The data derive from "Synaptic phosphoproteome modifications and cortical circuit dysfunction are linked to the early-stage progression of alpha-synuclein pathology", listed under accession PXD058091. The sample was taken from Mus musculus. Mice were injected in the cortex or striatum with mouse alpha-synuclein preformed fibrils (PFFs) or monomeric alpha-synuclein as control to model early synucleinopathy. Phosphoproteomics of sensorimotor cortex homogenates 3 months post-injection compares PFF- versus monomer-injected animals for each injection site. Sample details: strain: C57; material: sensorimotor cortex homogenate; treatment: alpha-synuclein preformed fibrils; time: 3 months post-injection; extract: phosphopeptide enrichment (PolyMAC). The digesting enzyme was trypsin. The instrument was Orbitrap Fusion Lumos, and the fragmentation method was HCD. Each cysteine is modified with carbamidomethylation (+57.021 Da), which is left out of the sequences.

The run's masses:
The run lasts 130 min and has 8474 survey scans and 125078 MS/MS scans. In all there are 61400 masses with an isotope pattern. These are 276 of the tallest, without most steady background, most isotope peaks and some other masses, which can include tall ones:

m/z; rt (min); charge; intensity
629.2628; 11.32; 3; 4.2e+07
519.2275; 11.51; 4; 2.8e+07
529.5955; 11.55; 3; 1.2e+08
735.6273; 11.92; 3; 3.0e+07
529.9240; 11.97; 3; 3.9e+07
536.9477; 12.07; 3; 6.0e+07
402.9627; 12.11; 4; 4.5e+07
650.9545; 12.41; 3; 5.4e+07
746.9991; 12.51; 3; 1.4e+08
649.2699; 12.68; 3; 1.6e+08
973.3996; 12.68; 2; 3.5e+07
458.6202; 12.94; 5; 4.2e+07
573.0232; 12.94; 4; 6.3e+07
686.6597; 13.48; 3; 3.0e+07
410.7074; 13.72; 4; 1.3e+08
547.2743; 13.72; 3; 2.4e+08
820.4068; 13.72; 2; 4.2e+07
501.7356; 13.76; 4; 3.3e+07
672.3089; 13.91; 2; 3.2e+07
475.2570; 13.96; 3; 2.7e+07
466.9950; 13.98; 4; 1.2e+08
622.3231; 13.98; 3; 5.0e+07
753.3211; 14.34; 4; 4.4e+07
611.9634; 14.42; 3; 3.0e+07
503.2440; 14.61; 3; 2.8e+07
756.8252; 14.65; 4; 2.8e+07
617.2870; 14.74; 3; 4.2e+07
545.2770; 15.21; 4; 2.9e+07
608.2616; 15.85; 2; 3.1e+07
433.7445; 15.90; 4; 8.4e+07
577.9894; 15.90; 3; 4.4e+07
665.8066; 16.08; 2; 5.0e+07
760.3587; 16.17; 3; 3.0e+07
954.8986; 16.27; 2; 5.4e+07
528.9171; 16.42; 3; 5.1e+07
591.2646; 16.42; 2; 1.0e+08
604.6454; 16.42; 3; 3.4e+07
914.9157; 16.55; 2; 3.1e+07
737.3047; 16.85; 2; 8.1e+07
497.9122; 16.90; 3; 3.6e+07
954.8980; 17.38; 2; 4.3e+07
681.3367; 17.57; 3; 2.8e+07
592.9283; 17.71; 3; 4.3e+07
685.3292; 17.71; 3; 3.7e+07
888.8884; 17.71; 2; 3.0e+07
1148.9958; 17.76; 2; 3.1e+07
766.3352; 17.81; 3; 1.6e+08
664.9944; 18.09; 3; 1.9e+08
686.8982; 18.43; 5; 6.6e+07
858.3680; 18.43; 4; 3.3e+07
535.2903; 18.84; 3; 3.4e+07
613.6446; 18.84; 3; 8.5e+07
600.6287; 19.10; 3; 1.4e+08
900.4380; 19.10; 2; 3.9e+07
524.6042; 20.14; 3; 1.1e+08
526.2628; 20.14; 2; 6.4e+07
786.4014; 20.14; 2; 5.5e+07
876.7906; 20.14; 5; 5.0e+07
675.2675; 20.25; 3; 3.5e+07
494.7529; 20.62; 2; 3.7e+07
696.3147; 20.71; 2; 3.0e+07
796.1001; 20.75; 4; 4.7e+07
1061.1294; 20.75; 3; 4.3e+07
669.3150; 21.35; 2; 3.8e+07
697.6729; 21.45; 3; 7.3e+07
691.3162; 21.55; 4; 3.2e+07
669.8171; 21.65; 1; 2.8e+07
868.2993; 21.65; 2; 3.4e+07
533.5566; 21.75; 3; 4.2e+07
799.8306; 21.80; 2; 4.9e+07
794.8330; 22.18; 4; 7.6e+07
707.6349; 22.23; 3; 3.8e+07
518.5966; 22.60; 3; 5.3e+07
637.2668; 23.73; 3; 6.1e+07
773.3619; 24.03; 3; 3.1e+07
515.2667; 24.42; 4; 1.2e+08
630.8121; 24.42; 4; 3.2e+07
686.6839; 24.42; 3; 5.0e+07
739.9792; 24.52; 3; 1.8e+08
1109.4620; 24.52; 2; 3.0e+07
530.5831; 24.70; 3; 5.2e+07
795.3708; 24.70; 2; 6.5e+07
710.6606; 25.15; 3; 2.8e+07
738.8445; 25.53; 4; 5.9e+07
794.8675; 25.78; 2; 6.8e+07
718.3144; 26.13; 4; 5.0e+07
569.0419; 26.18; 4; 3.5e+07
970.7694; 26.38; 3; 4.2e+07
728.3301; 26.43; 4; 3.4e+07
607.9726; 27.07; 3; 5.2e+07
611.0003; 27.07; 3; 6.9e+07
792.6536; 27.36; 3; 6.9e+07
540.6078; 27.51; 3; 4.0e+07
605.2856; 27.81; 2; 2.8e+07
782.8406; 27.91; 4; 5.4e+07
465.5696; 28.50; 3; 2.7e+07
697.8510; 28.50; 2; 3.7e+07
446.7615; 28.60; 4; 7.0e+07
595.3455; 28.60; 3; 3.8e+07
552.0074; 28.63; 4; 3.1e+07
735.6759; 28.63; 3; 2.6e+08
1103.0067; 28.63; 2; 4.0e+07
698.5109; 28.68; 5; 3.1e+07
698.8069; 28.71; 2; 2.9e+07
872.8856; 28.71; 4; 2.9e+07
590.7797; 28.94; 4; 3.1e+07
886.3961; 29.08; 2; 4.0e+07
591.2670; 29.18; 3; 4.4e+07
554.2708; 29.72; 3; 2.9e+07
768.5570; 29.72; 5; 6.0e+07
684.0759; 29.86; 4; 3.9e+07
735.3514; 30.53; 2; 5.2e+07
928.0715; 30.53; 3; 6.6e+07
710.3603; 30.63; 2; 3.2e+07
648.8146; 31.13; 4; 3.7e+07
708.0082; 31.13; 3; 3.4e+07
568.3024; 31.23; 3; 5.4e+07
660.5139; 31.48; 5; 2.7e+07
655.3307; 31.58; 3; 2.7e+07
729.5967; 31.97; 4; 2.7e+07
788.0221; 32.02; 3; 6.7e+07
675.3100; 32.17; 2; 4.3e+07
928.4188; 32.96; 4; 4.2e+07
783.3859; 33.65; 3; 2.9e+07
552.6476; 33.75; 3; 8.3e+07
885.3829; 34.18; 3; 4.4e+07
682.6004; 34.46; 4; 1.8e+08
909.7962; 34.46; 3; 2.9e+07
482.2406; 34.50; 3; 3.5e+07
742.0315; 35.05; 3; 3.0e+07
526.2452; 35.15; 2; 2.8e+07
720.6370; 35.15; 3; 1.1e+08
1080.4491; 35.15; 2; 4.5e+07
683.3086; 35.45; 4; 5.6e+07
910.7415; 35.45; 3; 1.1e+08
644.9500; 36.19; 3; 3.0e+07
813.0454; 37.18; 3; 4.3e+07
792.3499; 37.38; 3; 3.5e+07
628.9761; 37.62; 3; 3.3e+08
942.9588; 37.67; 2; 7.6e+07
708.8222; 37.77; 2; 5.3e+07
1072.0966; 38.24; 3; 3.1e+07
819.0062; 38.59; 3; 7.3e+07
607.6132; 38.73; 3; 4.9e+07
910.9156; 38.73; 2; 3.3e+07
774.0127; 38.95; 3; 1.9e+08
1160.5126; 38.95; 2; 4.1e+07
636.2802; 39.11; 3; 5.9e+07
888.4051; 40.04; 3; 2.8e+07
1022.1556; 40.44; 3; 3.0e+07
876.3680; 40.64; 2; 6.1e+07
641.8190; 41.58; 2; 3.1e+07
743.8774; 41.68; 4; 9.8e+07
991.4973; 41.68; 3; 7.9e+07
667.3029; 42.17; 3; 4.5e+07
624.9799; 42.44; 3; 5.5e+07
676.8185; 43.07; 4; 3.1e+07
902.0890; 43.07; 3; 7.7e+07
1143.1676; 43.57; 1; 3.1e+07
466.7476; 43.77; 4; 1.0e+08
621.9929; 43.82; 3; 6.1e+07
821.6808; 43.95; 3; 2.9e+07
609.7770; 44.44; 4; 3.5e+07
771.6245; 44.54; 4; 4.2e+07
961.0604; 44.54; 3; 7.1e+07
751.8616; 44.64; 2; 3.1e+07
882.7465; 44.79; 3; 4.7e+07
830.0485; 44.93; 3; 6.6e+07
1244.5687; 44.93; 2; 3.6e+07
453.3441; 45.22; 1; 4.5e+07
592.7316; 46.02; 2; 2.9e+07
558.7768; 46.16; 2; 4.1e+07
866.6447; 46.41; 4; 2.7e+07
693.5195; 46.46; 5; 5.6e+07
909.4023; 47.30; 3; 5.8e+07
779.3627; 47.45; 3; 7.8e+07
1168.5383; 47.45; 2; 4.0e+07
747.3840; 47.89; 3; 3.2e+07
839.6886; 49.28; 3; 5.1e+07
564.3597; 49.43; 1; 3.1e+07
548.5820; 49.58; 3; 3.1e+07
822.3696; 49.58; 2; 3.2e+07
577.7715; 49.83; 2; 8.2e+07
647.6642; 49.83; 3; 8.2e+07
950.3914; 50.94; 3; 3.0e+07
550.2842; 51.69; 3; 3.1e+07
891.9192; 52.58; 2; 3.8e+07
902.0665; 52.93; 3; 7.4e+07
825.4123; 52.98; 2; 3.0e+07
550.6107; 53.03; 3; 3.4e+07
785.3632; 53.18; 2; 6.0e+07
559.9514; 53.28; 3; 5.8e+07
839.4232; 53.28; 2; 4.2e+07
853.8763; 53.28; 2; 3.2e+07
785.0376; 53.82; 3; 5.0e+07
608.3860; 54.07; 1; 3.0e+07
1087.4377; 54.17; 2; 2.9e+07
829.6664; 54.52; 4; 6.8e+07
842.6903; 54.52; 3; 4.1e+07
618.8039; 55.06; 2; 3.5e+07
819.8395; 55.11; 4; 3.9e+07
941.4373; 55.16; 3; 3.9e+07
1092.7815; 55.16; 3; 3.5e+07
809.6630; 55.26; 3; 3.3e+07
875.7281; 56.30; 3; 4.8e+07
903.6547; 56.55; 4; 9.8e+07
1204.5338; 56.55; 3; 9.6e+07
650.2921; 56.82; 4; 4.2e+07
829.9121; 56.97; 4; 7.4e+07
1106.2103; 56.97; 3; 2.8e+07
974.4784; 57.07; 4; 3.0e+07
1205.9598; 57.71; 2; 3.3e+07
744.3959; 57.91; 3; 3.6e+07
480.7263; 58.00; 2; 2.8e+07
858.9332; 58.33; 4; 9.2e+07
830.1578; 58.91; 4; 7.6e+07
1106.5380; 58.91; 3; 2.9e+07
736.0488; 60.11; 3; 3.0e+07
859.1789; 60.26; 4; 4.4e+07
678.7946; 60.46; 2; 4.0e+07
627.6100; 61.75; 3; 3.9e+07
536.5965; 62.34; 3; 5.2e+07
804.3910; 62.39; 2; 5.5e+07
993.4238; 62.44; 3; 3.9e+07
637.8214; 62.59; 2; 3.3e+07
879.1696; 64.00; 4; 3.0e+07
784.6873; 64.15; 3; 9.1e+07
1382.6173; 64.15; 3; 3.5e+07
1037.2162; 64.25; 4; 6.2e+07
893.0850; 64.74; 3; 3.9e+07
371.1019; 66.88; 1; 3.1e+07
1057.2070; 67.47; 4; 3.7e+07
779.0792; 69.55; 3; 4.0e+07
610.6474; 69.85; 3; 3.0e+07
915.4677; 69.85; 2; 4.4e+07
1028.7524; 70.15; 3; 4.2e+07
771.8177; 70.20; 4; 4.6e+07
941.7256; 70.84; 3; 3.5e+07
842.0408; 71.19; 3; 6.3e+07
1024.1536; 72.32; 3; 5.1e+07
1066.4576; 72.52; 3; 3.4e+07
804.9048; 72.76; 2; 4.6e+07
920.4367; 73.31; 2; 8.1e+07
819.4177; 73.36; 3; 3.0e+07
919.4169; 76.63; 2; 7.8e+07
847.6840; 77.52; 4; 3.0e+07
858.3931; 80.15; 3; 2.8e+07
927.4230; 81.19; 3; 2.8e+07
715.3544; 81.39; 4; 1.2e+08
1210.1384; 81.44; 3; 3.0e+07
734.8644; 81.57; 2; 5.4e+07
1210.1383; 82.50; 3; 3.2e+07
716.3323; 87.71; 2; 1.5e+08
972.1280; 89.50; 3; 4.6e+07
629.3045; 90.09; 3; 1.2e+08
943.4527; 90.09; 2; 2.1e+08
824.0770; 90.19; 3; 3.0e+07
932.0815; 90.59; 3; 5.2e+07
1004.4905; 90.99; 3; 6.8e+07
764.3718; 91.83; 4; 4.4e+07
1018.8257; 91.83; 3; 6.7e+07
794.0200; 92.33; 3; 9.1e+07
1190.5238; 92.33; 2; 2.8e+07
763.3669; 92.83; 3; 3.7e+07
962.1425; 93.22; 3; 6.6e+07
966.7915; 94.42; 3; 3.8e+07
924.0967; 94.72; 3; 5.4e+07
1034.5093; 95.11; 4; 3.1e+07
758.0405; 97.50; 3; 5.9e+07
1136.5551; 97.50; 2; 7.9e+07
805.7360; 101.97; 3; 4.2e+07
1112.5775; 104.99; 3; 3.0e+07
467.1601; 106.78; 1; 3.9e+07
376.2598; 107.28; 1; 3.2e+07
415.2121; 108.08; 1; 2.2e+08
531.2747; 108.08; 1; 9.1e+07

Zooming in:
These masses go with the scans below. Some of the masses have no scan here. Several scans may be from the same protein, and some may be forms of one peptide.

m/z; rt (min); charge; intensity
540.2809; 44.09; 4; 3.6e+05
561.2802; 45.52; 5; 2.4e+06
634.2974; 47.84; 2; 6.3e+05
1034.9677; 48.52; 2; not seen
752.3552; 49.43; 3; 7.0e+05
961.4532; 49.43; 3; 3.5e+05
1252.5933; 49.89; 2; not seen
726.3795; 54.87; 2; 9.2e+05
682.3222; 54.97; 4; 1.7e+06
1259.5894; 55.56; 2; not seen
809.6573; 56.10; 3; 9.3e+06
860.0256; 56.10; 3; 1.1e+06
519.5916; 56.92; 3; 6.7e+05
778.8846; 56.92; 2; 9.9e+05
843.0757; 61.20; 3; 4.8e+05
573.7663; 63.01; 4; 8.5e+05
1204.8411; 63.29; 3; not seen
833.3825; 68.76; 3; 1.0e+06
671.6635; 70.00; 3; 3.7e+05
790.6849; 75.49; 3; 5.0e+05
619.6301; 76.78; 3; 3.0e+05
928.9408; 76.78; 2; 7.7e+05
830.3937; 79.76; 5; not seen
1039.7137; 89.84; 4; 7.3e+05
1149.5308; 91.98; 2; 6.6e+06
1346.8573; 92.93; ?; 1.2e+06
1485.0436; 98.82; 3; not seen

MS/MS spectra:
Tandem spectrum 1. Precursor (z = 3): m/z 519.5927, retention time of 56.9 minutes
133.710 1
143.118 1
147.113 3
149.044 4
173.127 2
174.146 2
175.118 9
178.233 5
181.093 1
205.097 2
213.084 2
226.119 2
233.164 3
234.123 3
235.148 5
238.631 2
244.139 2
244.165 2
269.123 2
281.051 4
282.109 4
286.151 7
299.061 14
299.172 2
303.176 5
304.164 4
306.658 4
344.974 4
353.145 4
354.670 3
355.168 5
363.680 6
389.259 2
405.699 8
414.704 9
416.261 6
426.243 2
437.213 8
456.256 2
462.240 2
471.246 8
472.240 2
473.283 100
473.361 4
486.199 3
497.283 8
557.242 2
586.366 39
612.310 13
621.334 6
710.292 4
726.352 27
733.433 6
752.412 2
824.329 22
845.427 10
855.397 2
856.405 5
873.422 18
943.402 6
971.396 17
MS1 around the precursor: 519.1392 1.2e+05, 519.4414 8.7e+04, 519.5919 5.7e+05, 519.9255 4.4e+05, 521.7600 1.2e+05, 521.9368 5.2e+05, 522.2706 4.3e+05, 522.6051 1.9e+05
Fragment annotation:
y1 +R 175.12
y2 +Q 303.18
y3 +I 416.26
y4 +G 473.28
y5 +I 586.37
y6 +F 733.43
b2 +RS 244.14
b6 710.29
b7 +N 824.33
b8 +F 971.40
b8++ 486.20
y2-NH3 286.15
y4-NH3 456.26
b4-H3PO4 426.24
b5-H3PO4 497.28
b6-H3PO4 612.31
b6-H3PO4++ 306.66
b7-H3PO4 726.35
b7-H3PO4++ 363.68
b8-H3PO4 873.42
b8-H3PO4++ 437.21
a8 943.40
GIQ internal 299.17
Top hit: RSLS(+79.97)ADNFIGIQR
Confidence in the match: 90%
Not ruled out: RS(+79.97)LSADNFIGIQR - 10%

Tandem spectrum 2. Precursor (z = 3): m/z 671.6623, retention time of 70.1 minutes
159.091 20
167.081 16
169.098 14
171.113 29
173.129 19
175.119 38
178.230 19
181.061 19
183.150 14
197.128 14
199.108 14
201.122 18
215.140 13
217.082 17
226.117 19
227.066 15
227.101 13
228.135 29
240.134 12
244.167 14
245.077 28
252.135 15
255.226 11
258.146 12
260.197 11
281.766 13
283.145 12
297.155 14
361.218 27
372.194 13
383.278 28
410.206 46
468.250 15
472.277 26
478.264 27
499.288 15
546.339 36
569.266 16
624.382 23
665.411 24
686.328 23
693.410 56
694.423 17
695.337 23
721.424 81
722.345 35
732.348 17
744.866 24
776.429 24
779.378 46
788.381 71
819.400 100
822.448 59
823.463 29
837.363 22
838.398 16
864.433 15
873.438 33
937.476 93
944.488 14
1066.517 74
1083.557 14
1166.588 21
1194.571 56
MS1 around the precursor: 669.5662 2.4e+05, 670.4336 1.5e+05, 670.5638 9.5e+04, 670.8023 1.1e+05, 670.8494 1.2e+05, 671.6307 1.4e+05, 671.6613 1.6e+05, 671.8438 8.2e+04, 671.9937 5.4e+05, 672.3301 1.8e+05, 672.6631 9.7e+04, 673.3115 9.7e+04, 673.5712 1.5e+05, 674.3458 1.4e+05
Fragment annotation:
y2 +PK 244.17
y6 722.35
y7 +P 819.40
y7++ 410.21
b3 +RLI 383.28
b4 +Y 546.34
b5 +F 693.41
b6 +E 822.45
b7 +D 937.48
b8 +E 1066.52
b9 +Q 1194.57
y6-H3PO4 624.38
y7-H3PO4 721.42
y7-H3PO4++ 361.22
b11-NH3++ 686.33
a5 665.41
a9 1166.59
PT-CO internal 171.11
TL-H2O internal 197.13
PT internal 199.11
TL internal 215.14
ED-CO internal 217.08
QP internal 226.12
ED-H2O internal 227.07
ED internal 245.08
Top hit: RLIYFEDEQPPTLS(+79.97)PK
Confidence in the match: 95%

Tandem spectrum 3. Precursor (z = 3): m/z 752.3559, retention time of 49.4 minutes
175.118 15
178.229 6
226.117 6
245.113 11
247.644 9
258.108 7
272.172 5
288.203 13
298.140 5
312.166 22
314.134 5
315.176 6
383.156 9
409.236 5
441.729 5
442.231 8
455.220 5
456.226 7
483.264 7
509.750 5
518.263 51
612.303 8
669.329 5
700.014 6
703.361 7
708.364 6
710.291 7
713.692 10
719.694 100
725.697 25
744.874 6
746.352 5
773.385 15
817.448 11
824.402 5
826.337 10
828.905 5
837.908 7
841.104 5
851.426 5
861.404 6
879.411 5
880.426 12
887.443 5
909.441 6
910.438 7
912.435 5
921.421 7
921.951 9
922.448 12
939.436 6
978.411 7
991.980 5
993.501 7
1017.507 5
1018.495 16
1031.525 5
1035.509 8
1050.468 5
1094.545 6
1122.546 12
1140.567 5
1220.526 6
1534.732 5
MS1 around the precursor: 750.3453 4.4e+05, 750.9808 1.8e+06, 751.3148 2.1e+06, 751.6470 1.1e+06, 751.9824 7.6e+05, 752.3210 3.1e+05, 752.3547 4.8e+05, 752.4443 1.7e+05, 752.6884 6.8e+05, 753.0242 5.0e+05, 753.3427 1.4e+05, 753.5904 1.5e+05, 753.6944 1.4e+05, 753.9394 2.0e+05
Fragment annotation:
y1 +R 175.12
y3++ +YR 247.64
y4++ +E 312.17
y6 +LD 851.43
y8 +PS 1035.51
y8++ 518.26
y13++ 744.87
y14++ +G 773.39
y15++ +E 837.91
y16++ +V 887.44
b3 +SAR 315.18
b6 +S(+79.97)VE 710.29
b10 978.41
b12 +LE 1220.53
y8-H2O 1017.51
y8-NH3 1018.50
y8-NH3++ 509.75
y15-H2O++ 828.91
y17-H3PO4++ 921.95
b5-H3PO4 483.26
b6-H3PO4 612.30
b7-H3PO4 669.33
b10-H3PO4 880.43
b11-H3PO4 993.50
b12-H3PO4 1122.55
b16-H3PO4 1534.73
b19-H3PO4++ 991.98
precursor-H3PO4+++ 719.69
precursor-H2O+++ 746.35
EPS internal 314.13
y17-H3PO4++ isotope 922.45
Top hit: SARS(+79.97)VEGPGGLEPSLDEYRR
Confidence in the match: 98%

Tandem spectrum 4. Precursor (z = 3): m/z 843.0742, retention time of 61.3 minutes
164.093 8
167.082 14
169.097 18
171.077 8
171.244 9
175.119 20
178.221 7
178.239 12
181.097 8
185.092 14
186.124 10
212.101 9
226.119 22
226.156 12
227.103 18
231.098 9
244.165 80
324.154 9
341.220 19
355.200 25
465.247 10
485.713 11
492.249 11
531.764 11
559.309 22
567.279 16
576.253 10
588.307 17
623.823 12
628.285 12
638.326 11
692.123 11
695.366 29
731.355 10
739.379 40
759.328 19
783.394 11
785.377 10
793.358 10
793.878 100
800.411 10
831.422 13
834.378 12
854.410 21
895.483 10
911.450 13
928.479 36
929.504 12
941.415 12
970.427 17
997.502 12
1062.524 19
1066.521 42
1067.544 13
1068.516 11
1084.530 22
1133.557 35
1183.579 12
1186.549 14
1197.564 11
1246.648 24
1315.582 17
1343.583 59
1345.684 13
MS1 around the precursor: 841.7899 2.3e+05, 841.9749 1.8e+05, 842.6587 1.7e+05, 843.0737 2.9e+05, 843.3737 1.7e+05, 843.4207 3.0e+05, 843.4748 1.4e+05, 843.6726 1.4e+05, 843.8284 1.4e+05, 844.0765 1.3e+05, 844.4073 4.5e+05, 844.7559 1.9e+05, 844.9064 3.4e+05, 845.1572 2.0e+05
Fragment annotation:
y1 +R 175.12
y3++ +AD 181.10
y5 +VQ 588.31
y8 +GSV 831.42
y9 +P 928.48
b6 638.33
b7 +T 739.38
b10 +PPE 1062.52
b10++ 531.76
b11 +A 1133.56
b11++ 567.28
b12 +L 1246.65
b12++ 623.82
b13 +V 1345.68
y9-NH3 911.45
y10-H3PO4 997.50
y11-H3PO4 1084.53
b5-NH3 492.25
PPE internal 324.15
Top hit: RGTPPETPPEALVSS(+79.97)PGSVVQADR
Confidence in the match: 85%
Not ruled out: none of these - 15%

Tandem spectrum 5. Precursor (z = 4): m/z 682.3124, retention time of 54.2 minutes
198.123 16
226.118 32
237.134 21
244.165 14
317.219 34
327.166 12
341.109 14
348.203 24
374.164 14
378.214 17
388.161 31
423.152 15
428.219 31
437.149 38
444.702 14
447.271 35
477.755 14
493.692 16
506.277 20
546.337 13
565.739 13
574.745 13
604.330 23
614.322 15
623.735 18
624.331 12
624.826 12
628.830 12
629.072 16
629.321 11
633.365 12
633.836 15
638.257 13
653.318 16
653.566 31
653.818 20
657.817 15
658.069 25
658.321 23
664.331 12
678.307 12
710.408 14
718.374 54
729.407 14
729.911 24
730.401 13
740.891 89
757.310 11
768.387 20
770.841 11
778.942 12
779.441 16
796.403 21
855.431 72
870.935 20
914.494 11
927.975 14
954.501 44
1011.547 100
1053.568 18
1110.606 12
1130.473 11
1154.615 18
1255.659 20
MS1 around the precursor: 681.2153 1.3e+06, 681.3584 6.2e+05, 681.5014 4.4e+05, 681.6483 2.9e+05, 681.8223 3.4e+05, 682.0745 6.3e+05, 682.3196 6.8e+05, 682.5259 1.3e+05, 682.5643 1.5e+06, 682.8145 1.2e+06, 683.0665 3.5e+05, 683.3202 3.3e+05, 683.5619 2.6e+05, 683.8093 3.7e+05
Fragment annotation:
y3 +GIK 317.22
y6 +ATD 604.33
y7 +N 718.37
y8 +H 855.43
y8++ 428.22
y9 +V 954.50
y9++ 477.76
y10 +V 1053.57
y11 +T 1154.62
y12 +T 1255.66
y14++ +PQ 740.89
y16++ +ME 870.94
b7++ 437.15
b8++ +L 493.69
b10++ +ME 623.74
y15-H2O++ 796.40
b2-H3PO4 198.12
b6-H3PO4 638.26
b7-H3PO4++ 388.16
b8-H3PO4++ 444.70
b10-H3PO4++ 574.75
precursor-H3PO4++++ 657.82
PQ internal 226.12
VH internal 237.13
PQT internal 327.17
precursor-H3PO4++++ isotope 658.07
precursor-H3PO4++++ 2nd isotope 658.32
Top hit: KS(+79.97)S(+79.97)SSVHLMEPQTTVVHNATDGIK
Confidence in the match: 25%
Not ruled out: KS(+79.97)SS(+79.97)SVHLMEPQTTVVHNATDGIK - 25%; KS(+79.97)SSS(+79.97)VHLMEPQTTVVHNATDGIK - 20%; KSSS(+79.97)S(+79.97)VHLMEPQTTVVHNATDGIK - 10%; none of these - 20%

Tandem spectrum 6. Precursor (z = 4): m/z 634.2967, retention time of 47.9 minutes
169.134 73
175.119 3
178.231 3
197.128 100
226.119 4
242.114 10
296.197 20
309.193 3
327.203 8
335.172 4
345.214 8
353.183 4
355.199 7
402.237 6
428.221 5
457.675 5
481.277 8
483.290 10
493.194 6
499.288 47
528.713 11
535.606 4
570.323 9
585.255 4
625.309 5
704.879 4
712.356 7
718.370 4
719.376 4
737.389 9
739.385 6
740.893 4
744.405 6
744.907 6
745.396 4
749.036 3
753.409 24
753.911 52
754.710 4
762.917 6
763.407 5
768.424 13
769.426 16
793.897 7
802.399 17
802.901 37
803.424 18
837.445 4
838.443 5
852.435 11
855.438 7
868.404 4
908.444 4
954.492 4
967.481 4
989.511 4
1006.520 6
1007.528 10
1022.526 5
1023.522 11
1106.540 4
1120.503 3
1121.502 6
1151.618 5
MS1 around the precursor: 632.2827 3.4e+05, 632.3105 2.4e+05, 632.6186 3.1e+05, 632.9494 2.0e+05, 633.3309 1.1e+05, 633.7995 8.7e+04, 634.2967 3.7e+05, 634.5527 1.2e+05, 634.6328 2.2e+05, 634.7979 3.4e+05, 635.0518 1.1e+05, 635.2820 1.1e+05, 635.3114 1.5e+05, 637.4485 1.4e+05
Fragment annotation:
y7 718.37
y8 +H 855.44
y8++ 428.22
y9 +V 954.49
y14++ 740.89
Top hit: S(+79.97)SSSVHLM(+15.99)EPQTTVVHNATDGIK
Confidence in the match: 30%
Not ruled out: SSSS(+79.97)VHLM(+15.99)EPQTTVVHNATDGIK - 5%; SSSSVHLM(+15.99)EPQT(+79.97)TVVHNATDGIK - 5%; SS(+79.97)SSVHLM(+15.99)EPQTTVVHNATDGIK - 5%; none of these - 55%

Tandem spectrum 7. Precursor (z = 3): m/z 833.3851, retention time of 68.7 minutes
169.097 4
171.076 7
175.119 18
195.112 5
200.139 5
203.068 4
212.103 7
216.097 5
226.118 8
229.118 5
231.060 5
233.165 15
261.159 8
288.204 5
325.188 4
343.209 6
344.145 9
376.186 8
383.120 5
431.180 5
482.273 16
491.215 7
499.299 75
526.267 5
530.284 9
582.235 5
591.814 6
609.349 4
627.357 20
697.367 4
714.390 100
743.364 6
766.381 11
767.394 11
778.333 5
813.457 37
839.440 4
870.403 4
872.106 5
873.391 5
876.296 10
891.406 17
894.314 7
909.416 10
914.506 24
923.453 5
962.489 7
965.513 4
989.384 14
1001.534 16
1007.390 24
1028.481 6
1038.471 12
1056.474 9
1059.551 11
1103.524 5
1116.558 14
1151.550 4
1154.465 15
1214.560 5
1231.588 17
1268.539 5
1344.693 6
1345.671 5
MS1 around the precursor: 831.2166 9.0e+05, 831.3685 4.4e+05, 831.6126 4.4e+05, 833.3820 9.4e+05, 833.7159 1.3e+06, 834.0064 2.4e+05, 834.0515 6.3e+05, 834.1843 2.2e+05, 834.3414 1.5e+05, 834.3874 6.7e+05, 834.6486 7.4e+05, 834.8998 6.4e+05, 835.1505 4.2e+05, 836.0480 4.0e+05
Fragment annotation:
y1 +R 175.12
y2 +L 288.20
y4 +PN 499.30
y5 +Q 627.36
y6 +S 714.39
y7 +V 813.46
y8 +T 914.51
y9 +S 1001.53
y10 +D 1116.56
y11 +D 1231.59
y12 +L 1344.69
b7 894.31
b8 +I 1007.39
b9 +F 1154.47
y4-NH3 482.27
y6-NH3 697.37
y11-NH3 1214.56
b7-H2O 876.30
b8-H3PO4 909.42
b8-H2O 989.38
b9-H3PO4 1056.47
DS internal 203.07
PN internal 212.10
SQ internal 216.10
QP internal 226.12
LD internal 229.12
DD internal 231.06
IF-CO internal 233.17
IF internal 261.16
PNL internal 325.19
LDD internal 344.15
FLD internal 376.19
LDDS internal 431.18
FLDD internal 491.22
Top hit: KYSS(+79.97)CSTIFLDDSTVSQPNLR
Confidence in the match: 40%
Not ruled out: KYS(+79.97)SCSTIFLDDSTVSQPNLR - 35%; KYSSCS(+79.97)TIFLDDSTVSQPNLR - 15%

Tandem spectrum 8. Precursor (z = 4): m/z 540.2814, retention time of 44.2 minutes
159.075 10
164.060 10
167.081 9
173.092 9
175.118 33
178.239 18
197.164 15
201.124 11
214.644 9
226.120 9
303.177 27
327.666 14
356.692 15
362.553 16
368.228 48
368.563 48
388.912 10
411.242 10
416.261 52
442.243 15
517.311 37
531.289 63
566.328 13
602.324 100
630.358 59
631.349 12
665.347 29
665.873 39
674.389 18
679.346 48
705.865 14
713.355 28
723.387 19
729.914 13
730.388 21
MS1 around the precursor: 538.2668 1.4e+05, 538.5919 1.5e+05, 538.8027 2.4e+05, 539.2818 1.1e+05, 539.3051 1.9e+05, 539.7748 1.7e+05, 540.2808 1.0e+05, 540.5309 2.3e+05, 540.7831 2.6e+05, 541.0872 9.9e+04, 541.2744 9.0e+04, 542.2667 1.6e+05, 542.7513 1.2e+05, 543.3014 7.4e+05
Fragment annotation:
y1 +R 175.12
y2 +Q 303.18
y3 +L 416.26
y4 +D 531.29
y5 +A 602.32
y6 +Q 730.39
b11++ 679.35
y6-NH3 713.36
y6-H2O++ 356.69
b9-H3PO4++ 517.31
b11-H3PO4++ 630.36
b12-H3PO4++ 665.87
b12-H2O++ 705.87
Top hit: KLQLERPVS(+79.97)PEAQADLQR
Confidence in the match: 90%

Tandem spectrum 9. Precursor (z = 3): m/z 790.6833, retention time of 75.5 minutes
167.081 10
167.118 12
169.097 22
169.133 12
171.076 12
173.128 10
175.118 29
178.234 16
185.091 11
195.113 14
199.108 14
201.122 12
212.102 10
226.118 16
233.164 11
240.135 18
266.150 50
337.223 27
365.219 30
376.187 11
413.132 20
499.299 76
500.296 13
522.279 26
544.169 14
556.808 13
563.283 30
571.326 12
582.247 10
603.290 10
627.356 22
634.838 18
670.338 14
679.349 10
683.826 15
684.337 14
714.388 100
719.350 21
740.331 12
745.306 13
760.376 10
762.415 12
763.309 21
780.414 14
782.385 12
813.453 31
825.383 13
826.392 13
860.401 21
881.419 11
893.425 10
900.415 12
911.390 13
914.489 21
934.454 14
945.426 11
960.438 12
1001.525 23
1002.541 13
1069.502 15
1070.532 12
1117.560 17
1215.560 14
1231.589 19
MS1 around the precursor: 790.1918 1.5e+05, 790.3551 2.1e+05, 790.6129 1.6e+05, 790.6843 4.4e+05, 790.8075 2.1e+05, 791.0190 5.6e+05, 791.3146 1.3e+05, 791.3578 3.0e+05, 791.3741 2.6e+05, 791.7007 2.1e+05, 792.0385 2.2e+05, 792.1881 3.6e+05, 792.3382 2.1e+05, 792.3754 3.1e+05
Fragment annotation:
y1 +R 175.12
y4 +PNL 499.30
y5 +Q 627.36
y6 +S 714.39
y7 +V 813.45
y8 +T 914.49
y9 +S 1001.53
y11 +DD 1231.59
y15++ 893.43
FLD internal 376.19
Top hit: YSSCST(+79.97)IFLDDSTVSQPNLR
Confidence in the match: 25%
Not ruled out: YS(+79.97)SCSTIFLDDSTVSQPNLR - 25%; YSSCS(+79.97)TIFLDDSTVSQPNLR - 20%; YSS(+79.97)CSTIFLDDSTVSQPNLR - 15%

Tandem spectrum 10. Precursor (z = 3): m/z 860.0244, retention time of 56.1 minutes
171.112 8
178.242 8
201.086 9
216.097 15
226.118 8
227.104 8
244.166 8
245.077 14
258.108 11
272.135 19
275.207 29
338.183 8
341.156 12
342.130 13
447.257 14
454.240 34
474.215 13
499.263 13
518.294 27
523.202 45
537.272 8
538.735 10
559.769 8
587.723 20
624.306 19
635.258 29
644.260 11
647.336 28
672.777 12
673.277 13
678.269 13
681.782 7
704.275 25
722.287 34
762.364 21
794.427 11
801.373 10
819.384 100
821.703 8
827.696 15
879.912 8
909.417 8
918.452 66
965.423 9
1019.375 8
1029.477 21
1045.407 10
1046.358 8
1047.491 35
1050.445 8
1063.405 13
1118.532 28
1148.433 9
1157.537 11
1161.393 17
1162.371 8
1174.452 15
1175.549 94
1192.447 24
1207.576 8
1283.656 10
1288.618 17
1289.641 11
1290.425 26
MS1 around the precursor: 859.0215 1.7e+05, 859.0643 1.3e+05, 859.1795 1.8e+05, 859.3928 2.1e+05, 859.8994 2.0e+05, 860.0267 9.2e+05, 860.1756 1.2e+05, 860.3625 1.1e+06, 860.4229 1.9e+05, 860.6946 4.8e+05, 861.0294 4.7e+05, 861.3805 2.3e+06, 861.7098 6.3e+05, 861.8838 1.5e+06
Fragment annotation:
y2 +KK 275.21
y4 +GD 447.26
y5 +A 518.29
y6 +E 647.34
y7 +D 762.36
y8 +G 819.38
y9 +V 918.45
y10 +E 1047.49
y11 +A 1118.53
y11++ 559.77
y12 +G 1175.55
y17++ 879.91
b2 +RD 272.14
b8 1046.36
b9 +D 1161.39
b10 +E 1290.43
y8-H2O 801.37
y10-H2O 1029.48
y12-H2O 1157.54
b3-H3PO4 341.16
b4-H3PO4 454.24
b5-H2O 635.26
b6-H3PO4 722.29
b9-H3PO4 1063.41
b10-H3PO4 1192.45
b12-H3PO4++ 681.78
LG internal 171.11
AE internal 201.09
PE internal 227.10
ED internal 245.08
GAE internal 258.11
PED internal 342.13
Top hit: RDS(+79.97)LTS(+79.97)PEDELGAEVGDEAGDKK
Confidence in the match: 70%
Not ruled out: RDS(+79.97)LT(+79.97)SPEDELGAEVGDEAGDKK - 30%

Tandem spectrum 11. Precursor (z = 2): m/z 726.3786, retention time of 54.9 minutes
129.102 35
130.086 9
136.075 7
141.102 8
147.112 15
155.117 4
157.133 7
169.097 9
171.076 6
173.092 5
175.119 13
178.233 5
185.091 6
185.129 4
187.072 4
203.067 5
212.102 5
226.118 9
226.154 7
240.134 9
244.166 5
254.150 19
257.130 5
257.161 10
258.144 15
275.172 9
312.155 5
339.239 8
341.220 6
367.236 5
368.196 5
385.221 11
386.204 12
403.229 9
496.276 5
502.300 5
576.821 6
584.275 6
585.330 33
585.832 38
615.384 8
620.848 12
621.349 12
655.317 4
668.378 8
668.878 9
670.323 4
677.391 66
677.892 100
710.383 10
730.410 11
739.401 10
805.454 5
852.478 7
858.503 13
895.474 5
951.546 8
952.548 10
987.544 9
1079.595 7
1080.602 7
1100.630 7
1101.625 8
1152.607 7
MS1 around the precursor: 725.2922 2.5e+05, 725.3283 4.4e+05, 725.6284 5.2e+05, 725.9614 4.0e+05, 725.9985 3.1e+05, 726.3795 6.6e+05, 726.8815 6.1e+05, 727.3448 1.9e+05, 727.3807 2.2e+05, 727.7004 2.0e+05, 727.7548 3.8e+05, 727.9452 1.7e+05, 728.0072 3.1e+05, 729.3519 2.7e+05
Fragment annotation:
y1 +K 147.11
y2 +Q 275.17
y3 +Q 403.23
y4 +V 502.30
y5 +L 615.38
y6 +D 730.41
y7 +K 858.50
y8 +E 987.54
y9 +L 1100.63
b2 +LA 185.13
y1-H2O 129.10
y1-NH3 130.09
y2-H2O 257.16
y2-NH3 258.14
y3-H2O 385.22
y3-NH3 386.20
y10-H3PO4++ 585.33
y11-H3PO4++ 620.85
b3-H3PO4 254.15
b4-H3PO4 367.24
b5-H3PO4 496.28
b7-H3PO4 739.40
b8-H3PO4 852.48
b9-H3PO4 951.55
a2 157.13
precursor-H3PO4++ 677.39
LVQ internal 341.22
y10-H3PO4++ isotope 585.83
y11-H3PO4++ isotope 621.35
precursor-H3PO4++ isotope 677.89
y9 isotope 1101.63
Top hit: LAS(+79.97)LEKDLVQQK
Confidence in the match: 99%

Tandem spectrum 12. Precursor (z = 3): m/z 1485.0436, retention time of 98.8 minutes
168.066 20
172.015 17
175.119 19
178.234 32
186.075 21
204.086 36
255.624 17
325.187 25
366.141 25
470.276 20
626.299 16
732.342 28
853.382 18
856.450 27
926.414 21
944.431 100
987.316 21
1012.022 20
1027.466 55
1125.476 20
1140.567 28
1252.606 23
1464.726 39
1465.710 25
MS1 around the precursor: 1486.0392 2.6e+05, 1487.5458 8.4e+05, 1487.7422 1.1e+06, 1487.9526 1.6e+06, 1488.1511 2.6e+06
Fragment annotation: no ion series assigned
Top hit: no peptide assigned

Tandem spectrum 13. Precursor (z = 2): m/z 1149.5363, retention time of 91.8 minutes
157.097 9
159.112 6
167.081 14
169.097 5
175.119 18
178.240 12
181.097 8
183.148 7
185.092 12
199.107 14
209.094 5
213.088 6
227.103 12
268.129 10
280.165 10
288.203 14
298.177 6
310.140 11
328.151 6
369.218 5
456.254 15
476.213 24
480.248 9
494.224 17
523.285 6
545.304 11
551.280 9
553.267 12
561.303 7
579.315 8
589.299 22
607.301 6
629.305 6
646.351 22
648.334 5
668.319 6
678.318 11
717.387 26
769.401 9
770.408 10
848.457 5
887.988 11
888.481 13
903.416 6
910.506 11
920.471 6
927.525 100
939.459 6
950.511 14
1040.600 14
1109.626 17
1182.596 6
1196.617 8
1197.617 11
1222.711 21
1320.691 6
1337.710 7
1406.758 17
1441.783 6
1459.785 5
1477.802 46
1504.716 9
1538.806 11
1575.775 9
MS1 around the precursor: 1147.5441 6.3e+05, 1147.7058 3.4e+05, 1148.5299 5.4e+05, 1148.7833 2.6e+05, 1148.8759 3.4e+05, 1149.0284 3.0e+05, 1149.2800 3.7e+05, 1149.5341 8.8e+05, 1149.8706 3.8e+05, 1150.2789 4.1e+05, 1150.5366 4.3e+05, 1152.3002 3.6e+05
Fragment annotation:
y1 +R 175.12
y2 +L 288.20
y4 +QE 545.30
y5 +T 646.35
y6 +A 717.39
y8 +PI 927.53
y9 +L 1040.60
y11 +IS(+79.97) 1320.69
b2 +EP 227.10
b3 +T 328.15
y8-NH3 910.51
y10-H3PO4 1109.63
y11-H3PO4 1222.71
y14-H3PO4 1575.78
b2-H2O 209.09
b3-H2O 310.14
b5-H2O 494.22
a2 199.11
PS-CO internal 157.10
PS-H2O internal 167.08
PS internal 185.09
PSI-H2O internal 280.17
PSI internal 298.18
Top hit: EPTPSIAS(+79.97)DIS(+79.97)LPIATQELR
Confidence in the match: 95%
Not ruled out: EPTPS(+79.97)IASDIS(+79.97)LPIATQELR - 5%

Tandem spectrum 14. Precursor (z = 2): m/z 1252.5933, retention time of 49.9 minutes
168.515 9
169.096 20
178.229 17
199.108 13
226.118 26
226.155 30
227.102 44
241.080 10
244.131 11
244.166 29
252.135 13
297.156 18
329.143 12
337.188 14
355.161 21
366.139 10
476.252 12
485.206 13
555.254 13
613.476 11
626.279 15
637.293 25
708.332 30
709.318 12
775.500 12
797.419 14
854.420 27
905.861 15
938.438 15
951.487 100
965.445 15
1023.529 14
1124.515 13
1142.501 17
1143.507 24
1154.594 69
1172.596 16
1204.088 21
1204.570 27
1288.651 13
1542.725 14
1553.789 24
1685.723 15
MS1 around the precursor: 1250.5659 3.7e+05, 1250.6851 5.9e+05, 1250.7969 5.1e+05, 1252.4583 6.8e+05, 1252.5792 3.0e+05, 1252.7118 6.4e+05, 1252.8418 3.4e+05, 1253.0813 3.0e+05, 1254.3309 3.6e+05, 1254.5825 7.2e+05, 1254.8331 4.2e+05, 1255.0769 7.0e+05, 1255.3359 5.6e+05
Fragment annotation: no ion series assigned
Top hit: unknown

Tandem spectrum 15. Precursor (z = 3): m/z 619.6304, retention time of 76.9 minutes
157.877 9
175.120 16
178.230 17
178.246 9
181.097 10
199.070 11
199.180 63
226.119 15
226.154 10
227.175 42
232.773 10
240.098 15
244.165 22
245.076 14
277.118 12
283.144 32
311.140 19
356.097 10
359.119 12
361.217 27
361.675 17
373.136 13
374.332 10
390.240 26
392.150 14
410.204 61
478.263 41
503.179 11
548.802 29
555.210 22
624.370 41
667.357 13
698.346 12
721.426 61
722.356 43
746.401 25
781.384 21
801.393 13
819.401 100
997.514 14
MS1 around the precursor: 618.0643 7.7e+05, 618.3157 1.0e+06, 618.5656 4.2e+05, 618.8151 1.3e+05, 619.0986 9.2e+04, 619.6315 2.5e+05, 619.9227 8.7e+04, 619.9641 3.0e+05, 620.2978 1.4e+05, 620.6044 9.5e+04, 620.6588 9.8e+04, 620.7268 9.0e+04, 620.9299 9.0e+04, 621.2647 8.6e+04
Relative to scan 2, the neutral mass is about 156.10 Da lighter. The peaks in common include scan 2's y2, y6, y7 and y7++. Shifted by that mass: that scan's b3 to 227.18 (b2 here), b4 to 390.24 (b3 here), b7 to 781.38 (b6 here).
Fragment annotation:
y2 +PK 244.17
y6 722.36
y6++ 361.68
y7 +P 819.40
y7++ 410.20
b2 +LI 227.18
b3 +Y 390.24
b6 +FED 781.38
y2-H2O 226.15
y6-H3PO4 624.37
y7-H3PO4 721.43
y7-H2O 801.39
y7-H3PO4++ 361.22
a2 199.18
QP internal 226.12
ED internal 245.08
FE internal 277.12
YF-CO internal 283.14
YF internal 311.14
DEQ internal 373.14
YFED internal 555.21
Top hit: LIYFEDEQPPTLS(+79.97)PK
Confidence in the match: 90%

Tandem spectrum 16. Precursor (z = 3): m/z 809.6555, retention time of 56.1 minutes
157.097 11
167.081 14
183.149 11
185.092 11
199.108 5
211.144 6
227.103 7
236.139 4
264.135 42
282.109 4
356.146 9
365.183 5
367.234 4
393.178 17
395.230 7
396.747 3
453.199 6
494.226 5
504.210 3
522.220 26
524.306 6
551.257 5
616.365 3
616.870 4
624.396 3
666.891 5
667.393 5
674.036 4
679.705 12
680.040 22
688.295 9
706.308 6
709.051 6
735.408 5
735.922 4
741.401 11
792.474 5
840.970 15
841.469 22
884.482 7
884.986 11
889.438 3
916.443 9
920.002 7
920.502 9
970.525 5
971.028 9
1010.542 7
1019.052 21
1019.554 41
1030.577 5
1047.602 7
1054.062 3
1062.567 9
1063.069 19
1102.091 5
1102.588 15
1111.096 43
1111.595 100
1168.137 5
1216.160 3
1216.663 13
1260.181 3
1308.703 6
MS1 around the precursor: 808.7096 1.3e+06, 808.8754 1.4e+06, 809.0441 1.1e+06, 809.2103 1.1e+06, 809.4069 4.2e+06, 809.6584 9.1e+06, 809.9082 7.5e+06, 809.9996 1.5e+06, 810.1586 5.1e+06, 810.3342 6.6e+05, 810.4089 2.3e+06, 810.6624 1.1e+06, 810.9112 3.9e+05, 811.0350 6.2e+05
Fragment annotation: no ion series assigned
Top hit: unknown

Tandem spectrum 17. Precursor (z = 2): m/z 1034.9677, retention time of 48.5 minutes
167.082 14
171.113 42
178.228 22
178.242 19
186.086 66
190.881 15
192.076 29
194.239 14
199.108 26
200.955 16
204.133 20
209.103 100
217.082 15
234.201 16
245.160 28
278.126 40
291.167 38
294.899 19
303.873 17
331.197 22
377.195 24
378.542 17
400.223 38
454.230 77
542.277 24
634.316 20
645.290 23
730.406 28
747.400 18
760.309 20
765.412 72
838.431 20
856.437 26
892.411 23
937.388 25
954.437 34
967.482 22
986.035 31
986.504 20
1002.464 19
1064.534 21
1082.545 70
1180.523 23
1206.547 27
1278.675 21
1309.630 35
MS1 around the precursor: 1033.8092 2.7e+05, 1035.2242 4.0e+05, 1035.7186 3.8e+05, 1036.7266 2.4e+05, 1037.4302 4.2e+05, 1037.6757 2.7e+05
Fragment annotation:
y2 +GK 204.13
y3 +S 291.17
y4 +Y 454.23
y7 +PTI 765.41
y12 1309.63
b2 +AH 209.10
b7 760.31
y7-H2O 747.40
b3-H3PO4 278.13
b4-H3PO4 377.20
b9-H3PO4 892.41
b12-H3PO4 1206.55
Top hit: AHS(+79.97)VN(+0.98)GITEEANPTIYSGK
Confidence in the match: 90%

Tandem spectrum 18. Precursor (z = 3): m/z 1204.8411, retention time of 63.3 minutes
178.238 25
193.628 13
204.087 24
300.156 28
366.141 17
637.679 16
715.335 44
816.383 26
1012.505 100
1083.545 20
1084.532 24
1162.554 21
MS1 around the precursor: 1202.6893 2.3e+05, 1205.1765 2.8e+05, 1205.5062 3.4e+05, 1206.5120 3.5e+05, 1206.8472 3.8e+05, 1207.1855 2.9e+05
Fragment annotation:
y7 715.34
y8 +T 816.38
y10 +PV 1012.51
y11 +A 1083.55
b3 +LAD 300.16
Top hit: LADLEEESES(+79.97)WDNSEAEEEEKAPVTPEGAEGR
Confidence in the match: 20%
Not ruled out: LADLEEESESWDNS(+79.97)EAEEEEKAPVTPEGAEGR - 20%; LADLEEES(+79.97)ESWDNSEAEEEEKAPVTPEGAEGR - 20%; none of these - 40%

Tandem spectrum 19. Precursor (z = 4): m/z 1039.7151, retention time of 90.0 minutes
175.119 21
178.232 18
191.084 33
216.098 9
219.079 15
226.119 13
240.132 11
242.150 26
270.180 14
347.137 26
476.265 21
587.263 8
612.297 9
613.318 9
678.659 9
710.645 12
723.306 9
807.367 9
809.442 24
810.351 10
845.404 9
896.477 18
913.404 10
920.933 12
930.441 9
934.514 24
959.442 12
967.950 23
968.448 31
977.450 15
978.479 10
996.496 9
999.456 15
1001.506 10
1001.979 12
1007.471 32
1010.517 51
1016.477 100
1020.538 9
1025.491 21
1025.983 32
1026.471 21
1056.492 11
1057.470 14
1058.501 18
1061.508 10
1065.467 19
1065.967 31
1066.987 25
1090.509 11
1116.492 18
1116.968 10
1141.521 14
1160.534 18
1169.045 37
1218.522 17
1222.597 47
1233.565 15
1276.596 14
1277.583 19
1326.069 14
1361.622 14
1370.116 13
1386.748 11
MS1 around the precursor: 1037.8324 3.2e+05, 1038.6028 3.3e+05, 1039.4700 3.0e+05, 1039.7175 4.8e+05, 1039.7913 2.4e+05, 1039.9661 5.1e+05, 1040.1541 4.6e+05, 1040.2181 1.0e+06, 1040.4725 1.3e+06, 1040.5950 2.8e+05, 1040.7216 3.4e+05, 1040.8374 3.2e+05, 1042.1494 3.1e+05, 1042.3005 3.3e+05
Fragment annotation:
y1 +R 175.12
y4 +GML 476.27
y5 +H 613.32
y7 +PV 809.44
y8 +S 896.48
y9 +N 1010.52
y11 +PD 1222.60
y19++ 1065.47
y19+++ 710.65
b2 +SM 219.08
b3 +Q 347.14
y18-H3PO4++ 967.95
y19-H3PO4++ 1016.48
y22-H3PO4++ 1169.05
y24-H3PO4++ 1276.60
a2 191.08
SQ internal 216.10
LQ internal 242.15
IGV internal 270.18
y18-H3PO4++ isotope 968.45
y19++ isotope 1065.97
Top hit: SMQFDDSIGVLQANSQGFTPPGMDRSS(+79.97)PDNSPVHGMLR
Confidence in the match: 75%
Not ruled out: SMQFDDSIGVLQANSQGFTPPGMDRS(+79.97)SPDNSPVHGMLR - 15%

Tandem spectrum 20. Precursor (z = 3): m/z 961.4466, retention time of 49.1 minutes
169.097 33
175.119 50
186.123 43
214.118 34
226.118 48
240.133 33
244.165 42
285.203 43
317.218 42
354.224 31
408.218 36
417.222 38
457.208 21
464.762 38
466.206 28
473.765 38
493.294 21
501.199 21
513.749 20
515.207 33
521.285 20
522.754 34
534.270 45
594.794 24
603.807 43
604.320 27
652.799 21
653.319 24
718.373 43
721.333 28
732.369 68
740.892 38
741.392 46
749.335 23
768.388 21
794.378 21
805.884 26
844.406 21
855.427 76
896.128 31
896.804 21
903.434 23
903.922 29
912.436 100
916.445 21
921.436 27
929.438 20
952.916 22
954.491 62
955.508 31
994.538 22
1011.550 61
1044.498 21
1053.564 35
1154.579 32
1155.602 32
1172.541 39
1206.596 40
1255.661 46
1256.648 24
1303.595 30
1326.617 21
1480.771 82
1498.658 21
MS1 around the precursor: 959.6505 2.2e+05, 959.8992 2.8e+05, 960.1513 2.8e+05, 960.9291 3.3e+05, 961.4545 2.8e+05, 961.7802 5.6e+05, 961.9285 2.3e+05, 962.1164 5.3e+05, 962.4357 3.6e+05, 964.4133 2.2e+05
Fragment annotation:
y3 +GIK 317.22
y6 +ATD 604.32
y7 +N 718.37
y8 +H 855.43
y9 +V 954.49
y10 +V 1053.56
y12 +TT 1255.66
y14 +PQ 1480.77
y14++ 740.89
b2 +RK 285.20
y14-NH3++ 732.37
b3-H3PO4 354.22
b8-H3PO4++ 466.21
b9-H3PO4 1044.50
b9-H3PO4++ 522.75
b11-H3PO4++ 652.80
y14++ isotope 741.39
Top hit: RKS(+79.97)S(+79.97)SSVHLMEPQTTVVHNATDGIK
Confidence in the match: 25%
Not ruled out: RKS(+79.97)SSS(+79.97)VHLMEPQTTVVHNATDGIK - 25%; RKS(+79.97)SS(+79.97)SVHLMEPQTTVVHNATDGIK - 20%; RKSS(+79.97)SS(+79.97)VHLMEPQTTVVHNATDGIK - 10%; none of these - 20%

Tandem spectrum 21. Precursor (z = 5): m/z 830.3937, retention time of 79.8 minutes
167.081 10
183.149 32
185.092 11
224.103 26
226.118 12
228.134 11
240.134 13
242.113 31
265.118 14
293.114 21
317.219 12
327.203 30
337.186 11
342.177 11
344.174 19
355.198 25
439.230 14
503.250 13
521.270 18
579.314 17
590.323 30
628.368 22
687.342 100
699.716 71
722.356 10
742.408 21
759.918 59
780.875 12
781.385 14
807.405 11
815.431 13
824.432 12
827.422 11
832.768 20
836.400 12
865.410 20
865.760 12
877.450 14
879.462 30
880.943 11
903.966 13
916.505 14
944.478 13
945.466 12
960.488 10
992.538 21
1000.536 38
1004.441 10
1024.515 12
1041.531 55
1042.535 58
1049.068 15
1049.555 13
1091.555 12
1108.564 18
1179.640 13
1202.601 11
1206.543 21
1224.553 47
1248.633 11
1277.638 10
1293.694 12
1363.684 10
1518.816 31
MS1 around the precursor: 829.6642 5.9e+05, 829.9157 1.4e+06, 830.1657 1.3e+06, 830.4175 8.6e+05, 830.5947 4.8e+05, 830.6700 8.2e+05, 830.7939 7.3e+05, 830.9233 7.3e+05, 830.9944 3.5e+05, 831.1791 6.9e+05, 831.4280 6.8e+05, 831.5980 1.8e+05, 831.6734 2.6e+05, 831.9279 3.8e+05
Fragment annotation:
y10 1277.64
y13++ +GPE 780.88
b2 +YE 293.11
b4 +PI 503.25
y10-H3PO4 1179.64
y10-H3PO4++ 590.32
y14-NH3++ 836.40
y23-H3PO4++ 1248.63
a2 265.12
Top hit: YEPIPFSASMNESTPTGITDHIAQGPEPNLEES(+79.97)PKRK
Confidence in the match: 60%
Not ruled out: none of these - 40%

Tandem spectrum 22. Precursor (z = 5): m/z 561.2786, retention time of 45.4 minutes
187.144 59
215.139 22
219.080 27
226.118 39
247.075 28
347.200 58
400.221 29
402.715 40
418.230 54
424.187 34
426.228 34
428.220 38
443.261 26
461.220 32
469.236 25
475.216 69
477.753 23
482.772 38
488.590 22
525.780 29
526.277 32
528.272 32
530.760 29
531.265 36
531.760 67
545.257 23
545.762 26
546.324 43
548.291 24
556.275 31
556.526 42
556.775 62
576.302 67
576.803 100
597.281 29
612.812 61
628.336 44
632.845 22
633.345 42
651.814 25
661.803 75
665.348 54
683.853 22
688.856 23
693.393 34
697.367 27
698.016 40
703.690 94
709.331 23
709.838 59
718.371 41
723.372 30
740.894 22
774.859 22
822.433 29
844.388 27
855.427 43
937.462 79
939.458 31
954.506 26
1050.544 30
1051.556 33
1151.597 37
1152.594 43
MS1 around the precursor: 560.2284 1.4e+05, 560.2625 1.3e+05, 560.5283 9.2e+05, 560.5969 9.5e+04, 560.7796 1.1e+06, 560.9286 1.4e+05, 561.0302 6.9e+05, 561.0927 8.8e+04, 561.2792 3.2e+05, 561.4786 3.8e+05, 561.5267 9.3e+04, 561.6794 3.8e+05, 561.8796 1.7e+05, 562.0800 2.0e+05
Fragment annotation:
y7 718.37
y8 +H 855.43
y8++ 428.22
y9 +V 954.51
y9++ 477.75
y12++ +TTV 628.34
y14++ +PQ 740.89
y19+++ 697.37
b8++ 475.22
b9++ +L 531.76
b10++ +M 597.28
b11++ +E 661.80
y9-NH3 937.46
y9-NH3++ 469.24
y13-NH3++ 683.85
b8-H3PO4++ 426.23
b9-H3PO4++ 482.77
b10-H3PO4++ 548.29
b11-H3PO4++ 612.81
Top hit: RKSSS(+79.97)SVHLMEPQTTVVHNATDGIK
Confidence in the match: 25%
Not ruled out: RKSS(+79.97)SSVHLMEPQTTVVHNATDGIK - 25%; RKS(+79.97)SSSVHLMEPQTTVVHNATDGIK - 20%; RKSSSS(+79.97)VHLMEPQTTVVHNATDGIK - 20%

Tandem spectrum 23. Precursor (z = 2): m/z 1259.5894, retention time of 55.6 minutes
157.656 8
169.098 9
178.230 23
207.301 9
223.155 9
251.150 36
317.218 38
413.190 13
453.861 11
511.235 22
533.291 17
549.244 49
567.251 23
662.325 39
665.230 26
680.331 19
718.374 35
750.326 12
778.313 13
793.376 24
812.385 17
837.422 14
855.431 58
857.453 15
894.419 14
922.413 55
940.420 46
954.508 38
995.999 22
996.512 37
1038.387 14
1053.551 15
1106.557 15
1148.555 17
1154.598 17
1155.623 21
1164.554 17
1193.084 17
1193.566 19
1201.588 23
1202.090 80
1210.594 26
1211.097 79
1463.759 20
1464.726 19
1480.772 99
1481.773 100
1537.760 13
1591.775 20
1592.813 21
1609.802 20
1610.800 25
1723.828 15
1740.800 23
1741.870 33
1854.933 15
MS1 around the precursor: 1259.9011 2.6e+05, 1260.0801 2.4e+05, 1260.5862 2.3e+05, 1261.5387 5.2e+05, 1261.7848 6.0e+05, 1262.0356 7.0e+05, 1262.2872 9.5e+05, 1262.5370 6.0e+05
Fragment annotation:
y3 +GIK 317.22
y5 +TD 533.29
y7 +NA 718.37
y8 +H 855.43
y9 +V 954.51
y10 +V 1053.55
y11 +T 1154.60
y14 +PQT 1480.77
y15 +E 1609.80
y18++ +HLM 996.00
b6 665.23
b7 +L 778.31
b9 +ME 1038.39
y8-H2O 837.42
y14-NH3 1463.76
y15-NH3 1592.81
y16-NH3 1723.83
b6-H3PO4 567.25
b7-H3PO4 680.33
b9-H3PO4 940.42
precursor-H3PO4++ 1210.59
HLME internal 511.24
y14 isotope 1481.77
y15 isotope 1610.80
Top hit: S(+79.97)SSSVHLMEPQTTVVHNATDGIK
Confidence in the match: 50%
Not ruled out: SSSS(+79.97)VHLMEPQTTVVHNATDGIK - 15%; SSS(+79.97)SVHLMEPQTTVVHNATDGIK - 15%; SS(+79.97)SSVHLMEPQTTVVHNATDGIK - 15%

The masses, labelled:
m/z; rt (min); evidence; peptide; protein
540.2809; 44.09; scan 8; KLQLERPVS(+79.97)PEAQADLQR; Nhsl3
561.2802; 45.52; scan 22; RKSSS(+79.97)SVHLMEPQTTVVHNATDGIK (site uncertain); Camk2g
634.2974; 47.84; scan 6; S(+79.97)SSSVHLM(+15.99)EPQTTVVHNATDGIK (only a guess); Camk2g, if the peptide is right
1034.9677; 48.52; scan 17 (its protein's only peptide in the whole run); AHS(+79.97)VN(+0.98)GITEEANPTIYSGK; Csde1 (rests on one peptide)
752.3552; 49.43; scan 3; SARS(+79.97)VEGPGGLEPSLDEYRR; Fam171a2
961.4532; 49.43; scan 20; RKS(+79.97)S(+79.97)SSVHLMEPQTTVVHNATDGIK (only a guess); Camk2g, if the peptide is right
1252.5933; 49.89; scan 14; unknown; -
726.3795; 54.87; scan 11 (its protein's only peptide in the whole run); LAS(+79.97)LEKDLVQQK; Kif16b (rests on one peptide)
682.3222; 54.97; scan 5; KS(+79.97)S(+79.97)SSVHLMEPQTTVVHNATDGIK (only a guess); Camk2g, if the peptide is right
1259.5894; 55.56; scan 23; S(+79.97)SSSVHLMEPQTTVVHNATDGIK (site uncertain); Camk2g
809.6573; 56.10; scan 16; unknown; -
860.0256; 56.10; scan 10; RDS(+79.97)LTS(+79.97)PEDELGAEVGDEAGDKK (site uncertain); Fam171a2
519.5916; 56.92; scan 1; RSLS(+79.97)ADNFIGIQR (site uncertain); Ccnyl1
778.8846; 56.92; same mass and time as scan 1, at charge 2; RSLS(+79.97)ADNFIGIQR (site uncertain); Ccnyl1
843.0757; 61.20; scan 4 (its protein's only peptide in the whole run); RGTPPETPPEALVSS(+79.97)PGSVVQADR; Rusc1 (rests on one peptide)
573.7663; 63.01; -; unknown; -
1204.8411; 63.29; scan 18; LADLEEESES(+79.97)WDNSEAEEEEKAPVTPEGAEGR (only a guess); Flcn, if the peptide is right
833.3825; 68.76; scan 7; KYSS(+79.97)CSTIFLDDSTVSQPNLR (site uncertain); Ccnyl1
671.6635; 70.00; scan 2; RLIYFEDEQPPTLS(+79.97)PK; a variant or close relative of Kcnma1
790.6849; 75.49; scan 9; YSSCST(+79.97)IFLDDSTVSQPNLR (site uncertain); Ccnyl1
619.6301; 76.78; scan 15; LIYFEDEQPPTLS(+79.97)PK; a variant or close relative of Kcnma1
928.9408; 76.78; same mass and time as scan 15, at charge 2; LIYFEDEQPPTLS(+79.97)PK; a variant or close relative of Kcnma1
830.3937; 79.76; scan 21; YEPIPFSASMNESTPTGITDHIAQGPEPNLEES(+79.97)PKRK (uncertain); Ociad1, if the peptide is right
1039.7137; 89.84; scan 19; SMQFDDSIGVLQANSQGFTPPGMDRSS(+79.97)PDNSPVHGMLR (site uncertain); Kcnma1
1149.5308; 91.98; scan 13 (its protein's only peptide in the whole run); EPTPSIAS(+79.97)DIS(+79.97)LPIATQELR (site uncertain); Esyt2 (rests on one peptide)
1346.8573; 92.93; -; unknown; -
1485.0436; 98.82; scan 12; unknown; -

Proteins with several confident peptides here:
- Scans 1, 7 and 9: 3 peptides of Cyclin-Y-like protein 1 (Ccnyl1, D3YUJ3). These scans cover residues 125-145 and 349-361 of its 367 residues.
- Scans 2, 15 and 19: 3 peptides of Calcium-activated potassium channel subunit alpha-1 (Kcnma1, Q08460) or of its close relatives.
- Scans 3 and 10: 2 peptides of Protein FAM171A2 (Fam171a2, A2A699). These scans cover residues 442-461 and 783-805 of its 822 residues.
- Scans 22 and 23: 2 peptides of Calcium/calmodulin-dependent protein kinase II gamma (Camk2g, A0A286YCB8). These scans cover residues 159-183 of its 224 residues. Scans 5, 6 and 20 may belong here too.